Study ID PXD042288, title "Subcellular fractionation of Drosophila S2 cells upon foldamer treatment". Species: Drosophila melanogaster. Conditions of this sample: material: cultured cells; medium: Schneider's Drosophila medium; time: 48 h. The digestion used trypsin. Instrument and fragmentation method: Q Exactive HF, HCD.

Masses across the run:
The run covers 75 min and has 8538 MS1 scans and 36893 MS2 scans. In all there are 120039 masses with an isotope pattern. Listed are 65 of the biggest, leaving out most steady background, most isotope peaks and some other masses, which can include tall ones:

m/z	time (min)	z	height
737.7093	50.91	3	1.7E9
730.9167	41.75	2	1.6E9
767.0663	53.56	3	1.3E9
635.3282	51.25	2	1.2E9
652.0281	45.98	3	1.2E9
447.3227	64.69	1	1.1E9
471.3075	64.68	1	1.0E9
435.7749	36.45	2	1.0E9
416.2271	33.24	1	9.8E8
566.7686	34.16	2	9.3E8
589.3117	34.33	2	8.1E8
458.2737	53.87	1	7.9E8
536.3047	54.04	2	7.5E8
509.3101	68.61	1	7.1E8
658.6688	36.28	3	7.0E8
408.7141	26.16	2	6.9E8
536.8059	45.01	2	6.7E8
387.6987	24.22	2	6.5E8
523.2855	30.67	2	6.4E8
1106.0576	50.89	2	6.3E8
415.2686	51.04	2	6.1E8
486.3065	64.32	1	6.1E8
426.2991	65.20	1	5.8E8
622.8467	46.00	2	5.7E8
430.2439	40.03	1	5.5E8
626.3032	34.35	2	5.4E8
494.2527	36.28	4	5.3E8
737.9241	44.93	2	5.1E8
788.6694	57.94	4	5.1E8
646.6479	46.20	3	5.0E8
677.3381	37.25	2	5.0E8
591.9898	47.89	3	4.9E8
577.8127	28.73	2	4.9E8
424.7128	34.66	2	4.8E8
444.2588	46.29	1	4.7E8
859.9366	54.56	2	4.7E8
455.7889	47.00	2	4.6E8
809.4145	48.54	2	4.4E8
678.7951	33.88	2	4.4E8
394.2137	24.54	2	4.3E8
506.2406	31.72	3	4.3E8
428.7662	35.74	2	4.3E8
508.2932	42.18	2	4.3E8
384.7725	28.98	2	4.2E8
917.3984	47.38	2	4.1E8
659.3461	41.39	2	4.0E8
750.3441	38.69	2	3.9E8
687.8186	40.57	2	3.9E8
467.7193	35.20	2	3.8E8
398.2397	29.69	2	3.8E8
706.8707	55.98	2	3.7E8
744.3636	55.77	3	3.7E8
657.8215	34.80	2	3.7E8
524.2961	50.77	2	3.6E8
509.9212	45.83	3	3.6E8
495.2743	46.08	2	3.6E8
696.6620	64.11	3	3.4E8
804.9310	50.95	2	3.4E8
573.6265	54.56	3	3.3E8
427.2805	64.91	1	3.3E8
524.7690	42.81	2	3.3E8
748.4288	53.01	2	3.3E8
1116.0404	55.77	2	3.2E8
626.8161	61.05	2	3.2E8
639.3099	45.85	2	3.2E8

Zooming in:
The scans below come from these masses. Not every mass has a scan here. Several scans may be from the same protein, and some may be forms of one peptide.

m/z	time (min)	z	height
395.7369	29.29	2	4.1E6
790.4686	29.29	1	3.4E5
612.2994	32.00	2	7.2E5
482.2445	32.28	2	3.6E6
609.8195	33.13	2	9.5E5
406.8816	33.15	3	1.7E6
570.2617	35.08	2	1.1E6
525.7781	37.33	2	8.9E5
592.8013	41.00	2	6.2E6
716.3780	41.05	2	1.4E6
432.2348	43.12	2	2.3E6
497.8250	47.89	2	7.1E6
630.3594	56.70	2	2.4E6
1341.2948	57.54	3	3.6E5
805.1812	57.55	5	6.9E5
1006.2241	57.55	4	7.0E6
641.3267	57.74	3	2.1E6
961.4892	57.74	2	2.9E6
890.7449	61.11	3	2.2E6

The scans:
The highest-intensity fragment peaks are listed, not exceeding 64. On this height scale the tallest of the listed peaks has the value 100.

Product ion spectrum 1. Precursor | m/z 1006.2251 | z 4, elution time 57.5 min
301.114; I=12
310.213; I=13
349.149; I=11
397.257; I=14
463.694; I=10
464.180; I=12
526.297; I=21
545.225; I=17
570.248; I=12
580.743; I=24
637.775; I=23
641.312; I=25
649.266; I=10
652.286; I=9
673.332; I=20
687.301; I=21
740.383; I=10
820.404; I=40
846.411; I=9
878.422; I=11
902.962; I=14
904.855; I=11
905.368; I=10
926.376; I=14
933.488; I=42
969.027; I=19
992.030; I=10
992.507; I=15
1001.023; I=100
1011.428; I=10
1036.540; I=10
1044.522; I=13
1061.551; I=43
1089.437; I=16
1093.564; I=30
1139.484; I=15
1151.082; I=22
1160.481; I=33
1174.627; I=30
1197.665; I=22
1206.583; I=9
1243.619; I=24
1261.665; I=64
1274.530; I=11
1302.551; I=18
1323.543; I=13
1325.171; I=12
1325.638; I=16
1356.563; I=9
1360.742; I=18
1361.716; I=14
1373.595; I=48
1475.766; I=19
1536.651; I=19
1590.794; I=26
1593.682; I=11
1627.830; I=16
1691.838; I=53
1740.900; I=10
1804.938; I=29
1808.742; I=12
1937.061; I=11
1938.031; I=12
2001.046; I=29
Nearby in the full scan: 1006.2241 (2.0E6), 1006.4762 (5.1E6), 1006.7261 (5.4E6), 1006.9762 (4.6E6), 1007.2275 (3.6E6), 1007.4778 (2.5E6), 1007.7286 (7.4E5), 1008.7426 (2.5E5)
Ranked matches:
#1 VNPSQTHNNM(+15.99)YAYGQDGGAPVLTDDVSLQLFM(+15.99)EHLK (confidence 0.99)
From: Protein transport protein SEC23 (Sec23, Q8IGT0)
Assigned peaks: 301.114 int GQD, 310.213 int PVL, 349.149 int YGQ, 397.257 y3, 464.180 int YGQD, 526.297 y4, 570.248 b10++, 641.312 int PVLTDD, 673.332 y5, 687.301 b12++, 820.404 y6, 846.411 y14++, 878.422 b8, 902.962 y15++, 933.488 y7, 969.027 y17-CH4SO++, 992.030 y17-H2O++, 992.507 y17-NH3++, 1001.023 y17++, 1011.428 b19++, 1036.540 y18++, 1044.522 y8-NH3, 1061.551 y8, 1093.564 y20++, 1139.484 b10, 1151.082 y21++, 1174.627 y9, 1197.665 y10-CH4SO, 1206.583 y22-NH3++, 1243.619 y23++, 1261.665 y10, 1302.551 b11, 1325.171 y24++, 1356.563 b12-NH3, 1360.742 y11, 1373.595 b12, 1475.766 y12, 1536.651 b13, 1590.794 y13, 1593.682 b14, 1627.830 y14-CH4SO, 1691.838 y14, 1804.938 y15, 2001.046 y17

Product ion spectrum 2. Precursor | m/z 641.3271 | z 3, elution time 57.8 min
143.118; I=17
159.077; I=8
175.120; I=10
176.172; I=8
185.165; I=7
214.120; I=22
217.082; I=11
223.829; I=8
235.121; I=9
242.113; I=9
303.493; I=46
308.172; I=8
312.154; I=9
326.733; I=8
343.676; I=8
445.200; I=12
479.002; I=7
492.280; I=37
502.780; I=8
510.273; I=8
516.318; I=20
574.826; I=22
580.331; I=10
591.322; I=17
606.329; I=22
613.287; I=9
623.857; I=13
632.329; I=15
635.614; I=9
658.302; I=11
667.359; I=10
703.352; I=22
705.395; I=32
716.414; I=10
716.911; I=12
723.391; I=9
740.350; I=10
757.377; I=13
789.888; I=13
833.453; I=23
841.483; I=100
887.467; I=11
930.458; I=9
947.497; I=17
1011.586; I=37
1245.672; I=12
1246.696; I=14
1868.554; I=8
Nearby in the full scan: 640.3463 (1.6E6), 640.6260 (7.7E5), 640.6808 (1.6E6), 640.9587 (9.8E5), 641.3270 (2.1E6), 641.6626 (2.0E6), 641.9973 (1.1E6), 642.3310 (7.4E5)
Ranked matches:
#1 VNVTEDVFANGAVNPFTK (confidence 0.90)
From: Galactose mutarotase (CG10467-RA, C5WLR2)
Assigned peaks: 214.120 b2, 492.280 y4, 606.329 y5, 658.302 b6, 705.395 y6, 740.350 b7-NH3, 757.377 b7, 833.453 y8, 930.458 y9-NH3, 947.497 y9

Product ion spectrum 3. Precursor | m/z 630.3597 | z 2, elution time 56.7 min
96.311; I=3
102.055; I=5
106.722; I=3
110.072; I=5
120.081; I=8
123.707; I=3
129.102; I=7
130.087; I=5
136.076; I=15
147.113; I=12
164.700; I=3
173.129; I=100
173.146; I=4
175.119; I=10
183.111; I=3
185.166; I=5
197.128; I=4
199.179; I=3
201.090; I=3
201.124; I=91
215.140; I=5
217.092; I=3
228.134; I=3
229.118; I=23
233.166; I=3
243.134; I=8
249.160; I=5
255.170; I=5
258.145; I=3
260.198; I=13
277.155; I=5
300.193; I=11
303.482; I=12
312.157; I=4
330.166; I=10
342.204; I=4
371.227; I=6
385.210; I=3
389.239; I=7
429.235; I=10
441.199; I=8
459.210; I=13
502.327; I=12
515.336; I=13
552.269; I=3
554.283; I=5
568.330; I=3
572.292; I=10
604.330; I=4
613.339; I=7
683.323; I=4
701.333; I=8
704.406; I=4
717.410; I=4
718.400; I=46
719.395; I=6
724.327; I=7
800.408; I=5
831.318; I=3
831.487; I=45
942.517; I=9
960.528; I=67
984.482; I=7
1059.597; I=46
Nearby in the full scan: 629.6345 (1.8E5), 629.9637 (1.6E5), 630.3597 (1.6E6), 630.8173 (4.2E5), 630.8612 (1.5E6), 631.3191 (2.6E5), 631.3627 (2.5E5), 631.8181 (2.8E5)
Ranked matches:
#1 SLVELSELEIK (confidence 0.99)
From: Sorting nexin 6, isoform B (Snx6, M9NDI3)
Assigned peaks: 102.055 Imm-E, 129.102 y1-H2O, 130.087 y1-NH3, 147.113 y1, 173.129 a2, 183.111 b2-H2O, 201.124 b2, 215.140 int EL-CO, 229.118 int VE, 243.134 int EL, 260.198 y2, 300.193 b3, 312.157 int ELS-H2O, 330.166 int ELS, 342.204 int LVE, 371.227 y3-H2O, 389.239 y3, 429.235 b4, 459.210 int ELSE, 502.327 y4, 718.400 y6, 831.487 y7, 942.517 y8-H2O, 960.528 y8, 1059.597 y9

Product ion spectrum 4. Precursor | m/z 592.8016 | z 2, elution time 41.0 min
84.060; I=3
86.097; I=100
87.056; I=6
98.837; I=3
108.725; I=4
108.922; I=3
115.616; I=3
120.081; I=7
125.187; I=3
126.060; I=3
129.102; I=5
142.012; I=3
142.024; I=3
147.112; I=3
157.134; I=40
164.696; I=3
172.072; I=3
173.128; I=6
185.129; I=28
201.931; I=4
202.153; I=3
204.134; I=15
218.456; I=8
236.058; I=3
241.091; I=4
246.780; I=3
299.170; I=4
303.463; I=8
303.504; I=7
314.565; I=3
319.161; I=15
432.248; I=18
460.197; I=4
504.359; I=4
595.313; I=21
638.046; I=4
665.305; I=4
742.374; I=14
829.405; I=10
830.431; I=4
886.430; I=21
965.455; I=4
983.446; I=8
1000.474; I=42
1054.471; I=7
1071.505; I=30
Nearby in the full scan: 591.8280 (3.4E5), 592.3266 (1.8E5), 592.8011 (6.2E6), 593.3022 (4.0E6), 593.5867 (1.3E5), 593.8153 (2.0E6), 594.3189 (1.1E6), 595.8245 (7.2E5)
Ranked matches:
#1 IANGSFYLDGK (confidence 0.99)
From: Galactose mutarotase (CG10467-RA, C5WLR2)
Assigned peaks: 86.097 Imm-L/I, 87.056 Imm-N, 120.081 Imm-F, 129.102 y1-H2O, 147.112 y1, 157.134 a2, 172.072 int NG, 185.129 b2, 204.134 y2, 299.170 b3, 319.161 y3, 432.248 y4, 595.313 y5, 742.374 y6, 829.405 y7, 886.430 y8, 983.446 y9-NH3, 1000.474 y9, 1054.471 y10-NH3, 1071.505 y10

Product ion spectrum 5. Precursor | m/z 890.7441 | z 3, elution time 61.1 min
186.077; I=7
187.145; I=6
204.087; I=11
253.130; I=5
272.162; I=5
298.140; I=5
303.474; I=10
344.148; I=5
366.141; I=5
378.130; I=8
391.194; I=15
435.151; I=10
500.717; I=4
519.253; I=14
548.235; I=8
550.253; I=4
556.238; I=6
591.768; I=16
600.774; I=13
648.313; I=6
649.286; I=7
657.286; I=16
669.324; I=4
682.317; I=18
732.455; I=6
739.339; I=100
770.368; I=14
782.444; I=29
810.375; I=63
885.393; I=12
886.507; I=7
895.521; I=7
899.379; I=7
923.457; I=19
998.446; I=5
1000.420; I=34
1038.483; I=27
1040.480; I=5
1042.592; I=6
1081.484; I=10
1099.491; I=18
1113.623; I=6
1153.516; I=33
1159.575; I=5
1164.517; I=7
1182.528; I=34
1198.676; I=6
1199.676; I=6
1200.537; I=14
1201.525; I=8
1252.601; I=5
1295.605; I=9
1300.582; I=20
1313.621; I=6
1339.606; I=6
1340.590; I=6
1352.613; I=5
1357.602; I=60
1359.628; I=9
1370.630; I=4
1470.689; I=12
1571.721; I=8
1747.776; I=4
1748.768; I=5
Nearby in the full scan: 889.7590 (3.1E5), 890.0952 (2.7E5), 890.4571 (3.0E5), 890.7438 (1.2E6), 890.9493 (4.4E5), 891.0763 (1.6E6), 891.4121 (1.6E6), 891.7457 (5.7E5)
Ranked matches:
#1 TPDASGQIDDVTLGFDDLAGYQSER (confidence 0.98)
From: Galactose mutarotase (CG10467-RA, C5WLR2)
Assigned peaks: 272.162 int TLG, 344.148 int IDD, 378.130 int FDD, 391.194 y3, 435.151 int GFDD, 519.253 y4, 556.238 int PDASGQ, 657.286 b7, 682.317 y5, 739.339 y6, 770.368 b8, 810.375 y7, 885.393 b9, 923.457 y8, 1000.420 b10, 1038.483 y9, 1081.484 b11-H2O, 1099.491 b11, 1153.516 y10, 1182.528 b12-H2O, 1200.537 b12, 1295.605 b13-H2O, 1300.582 y11, 1313.621 b13, 1339.606 y12-H2O, 1340.590 y12-NH3, 1357.602 y12, 1370.630 b14, 1470.689 y13, 1571.721 y14, 1747.776 b17, 1748.768 b17 M+1

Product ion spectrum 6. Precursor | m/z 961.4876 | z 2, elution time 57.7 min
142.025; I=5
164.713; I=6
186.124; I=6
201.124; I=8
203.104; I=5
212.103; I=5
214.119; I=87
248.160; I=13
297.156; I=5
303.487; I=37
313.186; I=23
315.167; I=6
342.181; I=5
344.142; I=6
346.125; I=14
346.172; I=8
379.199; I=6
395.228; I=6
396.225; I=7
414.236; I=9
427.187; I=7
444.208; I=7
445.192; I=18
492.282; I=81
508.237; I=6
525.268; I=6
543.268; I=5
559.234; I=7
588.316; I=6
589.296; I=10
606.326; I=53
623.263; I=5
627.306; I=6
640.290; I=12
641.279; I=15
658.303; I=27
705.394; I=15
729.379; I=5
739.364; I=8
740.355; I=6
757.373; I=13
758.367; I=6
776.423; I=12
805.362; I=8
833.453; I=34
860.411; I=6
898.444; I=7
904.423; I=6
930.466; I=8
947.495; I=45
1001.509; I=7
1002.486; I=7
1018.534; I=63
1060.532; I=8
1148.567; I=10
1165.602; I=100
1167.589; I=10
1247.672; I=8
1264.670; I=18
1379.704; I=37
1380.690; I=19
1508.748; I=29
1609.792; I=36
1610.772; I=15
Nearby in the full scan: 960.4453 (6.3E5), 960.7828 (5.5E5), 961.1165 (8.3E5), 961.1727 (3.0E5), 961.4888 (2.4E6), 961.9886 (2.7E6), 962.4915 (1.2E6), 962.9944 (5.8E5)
Same neutral mass as scan 2, at another charge and at about the same time. Shared peaks include scan 2's b2, b6, b7, y4, y5, y6, y8 and y9.
Ranked matches:
#1 VNVTEDVFANGAVNPFTK (confidence 0.99)
From: Galactose mutarotase (CG10467-RA, C5WLR2)
Assigned peaks: 186.124 a2, 201.124 int VT, 212.103 int NP, 214.119 b2, 248.160 y2, 297.156 int NVT-H2O, 313.186 b3, 315.167 int NVT, 346.125 int TED, 395.228 y3, 396.225 b4-H2O, 414.236 b4, 444.208 int NVTE, 445.192 int VTED, 492.282 y4, 525.268 b5-H2O, 588.316 y5-H2O, 589.296 y5-NH3, 606.326 y5, 640.290 b6-H2O, 641.279 b6-NH3, 658.303 b6, 705.394 y6, 729.379 a7, 739.364 b7-H2O, 740.355 b7-NH3, 757.373 b7, 776.423 y7, 833.453 y8, 930.466 y9-NH3, 947.495 y9, 1001.509 y10-NH3, 1018.534 y10, 1148.567 y11-NH3, 1165.602 y11, 1264.670 y12, 1379.704 y13, 1508.748 y14, 1609.792 y15

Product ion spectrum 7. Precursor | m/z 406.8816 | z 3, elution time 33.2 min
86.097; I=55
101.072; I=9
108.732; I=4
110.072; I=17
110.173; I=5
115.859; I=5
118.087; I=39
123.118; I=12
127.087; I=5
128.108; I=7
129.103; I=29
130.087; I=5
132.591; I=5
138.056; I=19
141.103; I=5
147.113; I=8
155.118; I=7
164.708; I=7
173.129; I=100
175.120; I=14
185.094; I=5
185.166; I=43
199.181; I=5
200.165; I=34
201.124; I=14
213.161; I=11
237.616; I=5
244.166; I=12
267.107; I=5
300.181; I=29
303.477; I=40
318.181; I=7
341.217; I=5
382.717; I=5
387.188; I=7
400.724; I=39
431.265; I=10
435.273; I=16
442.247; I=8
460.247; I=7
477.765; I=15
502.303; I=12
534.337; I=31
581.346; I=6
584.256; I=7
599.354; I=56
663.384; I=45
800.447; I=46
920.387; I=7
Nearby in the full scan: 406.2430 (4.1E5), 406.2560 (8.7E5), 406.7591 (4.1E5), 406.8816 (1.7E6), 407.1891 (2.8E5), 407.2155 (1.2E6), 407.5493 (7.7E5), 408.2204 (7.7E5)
Ranked matches:
#1 TVAM(+15.99)HEVFLR (confidence 0.99)
From: Sorting nexin 6, isoform B (Snx6, M9NDI3)
Assigned peaks: 86.097 Imm-L/I, 110.072 Imm-H, 173.129 a2, 175.120 y1, 201.124 b2, 244.166 a3, 267.107 int HE, 400.724 y6++, 435.273 y3, 534.337 y4, 663.384 y5, 800.447 y6
Likely co-fragmented peptide: VIPALNGK (2+), giving 147.113 y1, 213.161 b2, 318.181 y3, 431.265 y4, 502.303 y5, 599.354 y6

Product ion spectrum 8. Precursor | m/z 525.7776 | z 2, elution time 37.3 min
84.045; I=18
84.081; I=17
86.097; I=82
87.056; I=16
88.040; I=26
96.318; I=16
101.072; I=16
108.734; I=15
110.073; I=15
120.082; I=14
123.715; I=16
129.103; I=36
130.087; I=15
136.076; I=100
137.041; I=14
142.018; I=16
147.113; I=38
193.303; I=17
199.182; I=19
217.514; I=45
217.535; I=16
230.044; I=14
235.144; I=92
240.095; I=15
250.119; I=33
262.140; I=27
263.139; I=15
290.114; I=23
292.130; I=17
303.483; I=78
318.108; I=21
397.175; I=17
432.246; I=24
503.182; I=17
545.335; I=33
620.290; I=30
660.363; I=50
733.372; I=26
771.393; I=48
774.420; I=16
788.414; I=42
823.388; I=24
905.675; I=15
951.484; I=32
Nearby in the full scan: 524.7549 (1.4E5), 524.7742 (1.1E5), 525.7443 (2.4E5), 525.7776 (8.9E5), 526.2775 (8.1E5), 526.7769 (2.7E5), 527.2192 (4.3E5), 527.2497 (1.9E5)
Ranked matches:
#1 VYQDLGLDK (confidence 0.99)
From: Palmitoyl-protein thioesterase 1 (Ppt1, Q9W3C7)
Assigned peaks: 84.045 Imm-Q-NH3, 84.081 Imm-K-NH3, 86.097 Imm-L/I, 88.040 Imm-D, 101.072 Imm-Q, 129.103 y1-H2O, 130.087 y1-NH3, 136.076 Imm-Y, 147.113 y1, 235.144 a2, 262.140 y2, 263.139 b2, 292.130 int YQ, 432.246 y4, 545.335 y5, 660.363 y6, 771.393 b7-H2O, 788.414 y7, 951.484 y8

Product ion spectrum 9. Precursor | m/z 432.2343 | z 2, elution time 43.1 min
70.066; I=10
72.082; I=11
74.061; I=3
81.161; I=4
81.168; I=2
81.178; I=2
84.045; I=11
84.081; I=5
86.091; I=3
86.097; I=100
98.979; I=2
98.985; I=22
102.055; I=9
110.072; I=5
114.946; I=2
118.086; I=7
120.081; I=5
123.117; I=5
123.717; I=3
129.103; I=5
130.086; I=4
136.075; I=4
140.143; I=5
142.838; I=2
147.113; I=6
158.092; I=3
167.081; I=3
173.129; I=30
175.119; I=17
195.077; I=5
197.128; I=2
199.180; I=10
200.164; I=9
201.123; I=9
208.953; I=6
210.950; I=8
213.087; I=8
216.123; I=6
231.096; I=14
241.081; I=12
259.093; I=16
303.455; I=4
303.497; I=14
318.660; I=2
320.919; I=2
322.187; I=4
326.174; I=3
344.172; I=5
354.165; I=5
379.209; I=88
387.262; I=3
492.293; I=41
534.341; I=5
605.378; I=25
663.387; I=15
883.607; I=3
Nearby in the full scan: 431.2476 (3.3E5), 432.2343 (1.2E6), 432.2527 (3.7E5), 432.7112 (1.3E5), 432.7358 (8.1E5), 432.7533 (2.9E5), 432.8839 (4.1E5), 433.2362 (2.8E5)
Ranked matches:
#1 EELIGFR (confidence 0.99)
From: Sorting nexin 6, isoform B (Snx6, M9NDI3)
Assigned peaks: 84.045 Imm-E-H2O, 86.097 Imm-L/I, 102.055 a1, 120.081 Imm-F, 158.092 y1-NH3, 175.119 y1, 231.096 a2, 241.081 b2-H2O, 259.093 b2, 322.187 y2, 354.165 b3-H2O, 379.209 y3, 492.293 y4, 605.378 y5

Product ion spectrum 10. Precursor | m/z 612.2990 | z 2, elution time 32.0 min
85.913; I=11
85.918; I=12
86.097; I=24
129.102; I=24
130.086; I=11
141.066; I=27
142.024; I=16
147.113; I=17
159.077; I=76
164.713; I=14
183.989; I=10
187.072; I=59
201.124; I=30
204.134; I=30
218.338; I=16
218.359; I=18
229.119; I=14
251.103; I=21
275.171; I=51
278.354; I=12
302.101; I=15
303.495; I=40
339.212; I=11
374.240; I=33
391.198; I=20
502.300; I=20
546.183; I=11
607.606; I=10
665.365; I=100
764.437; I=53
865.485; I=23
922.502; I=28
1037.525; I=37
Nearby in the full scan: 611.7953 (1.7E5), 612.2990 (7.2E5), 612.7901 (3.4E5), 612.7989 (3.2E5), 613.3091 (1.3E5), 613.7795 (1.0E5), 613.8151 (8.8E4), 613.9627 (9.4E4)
Ranked matches:
#1 GEDGTVYQVAGK (confidence 0.99)
From: SD06626p (Chro, Q8T9D1)
Assigned peaks: 129.102 y1-H2O, 130.086 y1-NH3, 147.113 y1, 159.077 a2, 187.072 b2, 201.124 int TV, 204.134 y2, 275.171 y3, 302.101 b3, 374.240 y4, 391.198 int VYQ, 502.300 y5, 665.365 y6, 764.437 y7, 865.485 y8, 922.502 y9, 1037.525 y10

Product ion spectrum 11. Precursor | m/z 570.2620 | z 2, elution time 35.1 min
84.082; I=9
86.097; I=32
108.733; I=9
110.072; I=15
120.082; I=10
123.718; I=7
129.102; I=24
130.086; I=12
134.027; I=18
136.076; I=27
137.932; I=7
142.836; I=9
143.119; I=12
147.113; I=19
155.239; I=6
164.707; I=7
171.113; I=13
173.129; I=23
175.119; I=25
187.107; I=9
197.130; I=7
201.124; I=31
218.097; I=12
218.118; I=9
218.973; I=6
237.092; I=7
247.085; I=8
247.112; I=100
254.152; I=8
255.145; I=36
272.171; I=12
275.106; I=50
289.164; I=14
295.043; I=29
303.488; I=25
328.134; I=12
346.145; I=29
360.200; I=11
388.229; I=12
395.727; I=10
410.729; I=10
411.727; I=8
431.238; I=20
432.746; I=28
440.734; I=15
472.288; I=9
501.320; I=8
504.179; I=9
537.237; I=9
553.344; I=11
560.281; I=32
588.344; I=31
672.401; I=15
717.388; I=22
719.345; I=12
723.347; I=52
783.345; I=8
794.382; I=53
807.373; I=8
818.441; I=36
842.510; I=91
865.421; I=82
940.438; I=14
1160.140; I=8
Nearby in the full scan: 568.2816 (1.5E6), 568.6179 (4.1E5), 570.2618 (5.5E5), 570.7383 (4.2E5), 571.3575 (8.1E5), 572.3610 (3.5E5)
Ranked matches:
#1 C[+58.0055]LAAYEAANR (confidence 0.90)
From: Sorting nexin 6, isoform B (Snx6, M9NDI3)
Assigned peaks: 86.097 Imm-L/I, 134.027 a1, 136.076 Imm-Y, 175.119 y1, 247.112 a2, 275.106 b2, 289.164 y2, 328.134 b3-H2O, 346.145 b3, 360.200 y3, 431.238 y4, 560.281 y5, 723.347 y6, 794.382 y7, 865.421 y8

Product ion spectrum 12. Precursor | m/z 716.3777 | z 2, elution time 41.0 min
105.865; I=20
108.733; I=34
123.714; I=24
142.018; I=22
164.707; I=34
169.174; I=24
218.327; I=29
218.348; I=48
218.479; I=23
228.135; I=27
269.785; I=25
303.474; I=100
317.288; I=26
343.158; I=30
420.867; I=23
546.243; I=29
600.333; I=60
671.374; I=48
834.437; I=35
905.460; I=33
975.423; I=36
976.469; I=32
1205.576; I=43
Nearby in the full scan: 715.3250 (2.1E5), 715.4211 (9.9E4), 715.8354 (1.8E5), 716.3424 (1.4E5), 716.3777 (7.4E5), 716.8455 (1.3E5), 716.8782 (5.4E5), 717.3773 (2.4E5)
Ranked matches:
#1 LLDNAAYAPEVQK (confidence 0.90)
From: Palmitoyl-protein thioesterase 1 (Ppt1, Q9W3C7)
Assigned peaks: 343.158 int LDN, 600.333 y5, 671.374 y6, 834.437 y7, 905.460 y8, 1205.576 y11

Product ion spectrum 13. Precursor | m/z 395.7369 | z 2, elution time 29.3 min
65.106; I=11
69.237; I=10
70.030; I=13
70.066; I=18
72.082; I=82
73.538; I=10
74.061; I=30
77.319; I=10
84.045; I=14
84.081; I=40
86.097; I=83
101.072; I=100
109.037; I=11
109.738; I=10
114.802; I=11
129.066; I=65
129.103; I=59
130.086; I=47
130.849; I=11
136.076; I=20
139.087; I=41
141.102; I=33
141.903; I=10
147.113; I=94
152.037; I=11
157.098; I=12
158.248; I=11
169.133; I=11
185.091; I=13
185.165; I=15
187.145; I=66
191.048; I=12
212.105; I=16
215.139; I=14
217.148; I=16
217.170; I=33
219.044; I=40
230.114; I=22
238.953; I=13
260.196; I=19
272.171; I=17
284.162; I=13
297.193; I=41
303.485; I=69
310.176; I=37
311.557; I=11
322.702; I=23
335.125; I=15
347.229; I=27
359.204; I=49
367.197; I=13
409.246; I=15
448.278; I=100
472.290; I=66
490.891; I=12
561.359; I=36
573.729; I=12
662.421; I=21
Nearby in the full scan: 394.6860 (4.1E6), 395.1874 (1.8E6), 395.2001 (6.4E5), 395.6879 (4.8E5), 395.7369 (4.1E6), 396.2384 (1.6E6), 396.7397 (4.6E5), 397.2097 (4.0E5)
Ranked matches:
#1 GATITSIK (confidence 0.99)
From: Galactose mutarotase (CG10467-RA, C5WLR2)
Assigned peaks: 74.061 Imm-T, 84.081 Imm-K-NH3, 86.097 Imm-L/I, 101.072 a2, 129.066 b2, 129.103 y1-H2O, 130.086 y1-NH3, 147.113 y1, 212.105 b3-H2O, 230.114 b3, 260.196 y2, 322.702 y6-H2O++, 347.229 y3, 448.278 y4, 561.359 y5

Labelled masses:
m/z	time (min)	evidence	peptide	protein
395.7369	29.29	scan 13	GATITSIK	Galactose mutarotase (C5WLR2)
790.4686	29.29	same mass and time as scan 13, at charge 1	GATITSIK	Galactose mutarotase (C5WLR2)
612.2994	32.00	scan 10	GEDGTVYQVAGK	Chro
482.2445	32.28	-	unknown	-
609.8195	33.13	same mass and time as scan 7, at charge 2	TVAM(+15.99)HEVFLR	Snx6
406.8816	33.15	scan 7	TVAM(+15.99)HEVFLR	Snx6
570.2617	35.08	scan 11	C[+58.0055]LAAYEAANR	Snx6
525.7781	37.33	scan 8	VYQDLGLDK	Ppt1
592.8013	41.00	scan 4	IANGSFYLDGK	Galactose mutarotase (C5WLR2)
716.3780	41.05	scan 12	LLDNAAYAPEVQK	Ppt1
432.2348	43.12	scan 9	EELIGFR	Snx6
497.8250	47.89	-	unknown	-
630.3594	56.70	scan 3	SLVELSELEIK	Snx6
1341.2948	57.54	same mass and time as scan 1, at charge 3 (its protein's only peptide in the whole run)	VNPSQTHNNM(+15.99)YAYGQDGGAPVLTDDVSLQLFM(+15.99)EHLK	Sec23 (rests on one peptide)
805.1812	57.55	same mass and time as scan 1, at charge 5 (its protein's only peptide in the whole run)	VNPSQTHNNM(+15.99)YAYGQDGGAPVLTDDVSLQLFM(+15.99)EHLK	Sec23 (rests on one peptide)
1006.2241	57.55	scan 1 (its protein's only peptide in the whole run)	VNPSQTHNNM(+15.99)YAYGQDGGAPVLTDDVSLQLFM(+15.99)EHLK	Sec23 (rests on one peptide)
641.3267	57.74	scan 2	VNVTEDVFANGAVNPFTK	Galactose mutarotase (C5WLR2)
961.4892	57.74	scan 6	VNVTEDVFANGAVNPFTK	Galactose mutarotase (C5WLR2)
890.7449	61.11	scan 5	TPDASGQIDDVTLGFDDLAGYQSER	Galactose mutarotase (C5WLR2)

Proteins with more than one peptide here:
- Scans 2, 4, 5, 6 and 13: 4 peptides of Galactose mutarotase (CG10467-RA, C5WLR2). These scans cover residues 8-25, 49-81 and 96-106 of its 370 residues.
- Scans 3, 7, 9 and 11: 4 peptides of Sorting nexin 6, isoform B (Snx6, M9NDI3). These scans cover residues 182-191, 359-368, 409-415 and 425-435 of its 455 residues.
- Scans 8 and 12: 2 peptides of Palmitoyl-protein thioesterase 1 (Ppt1, Q9W3C7). These scans cover residues 174-186 and 271-279 of its 314 residues.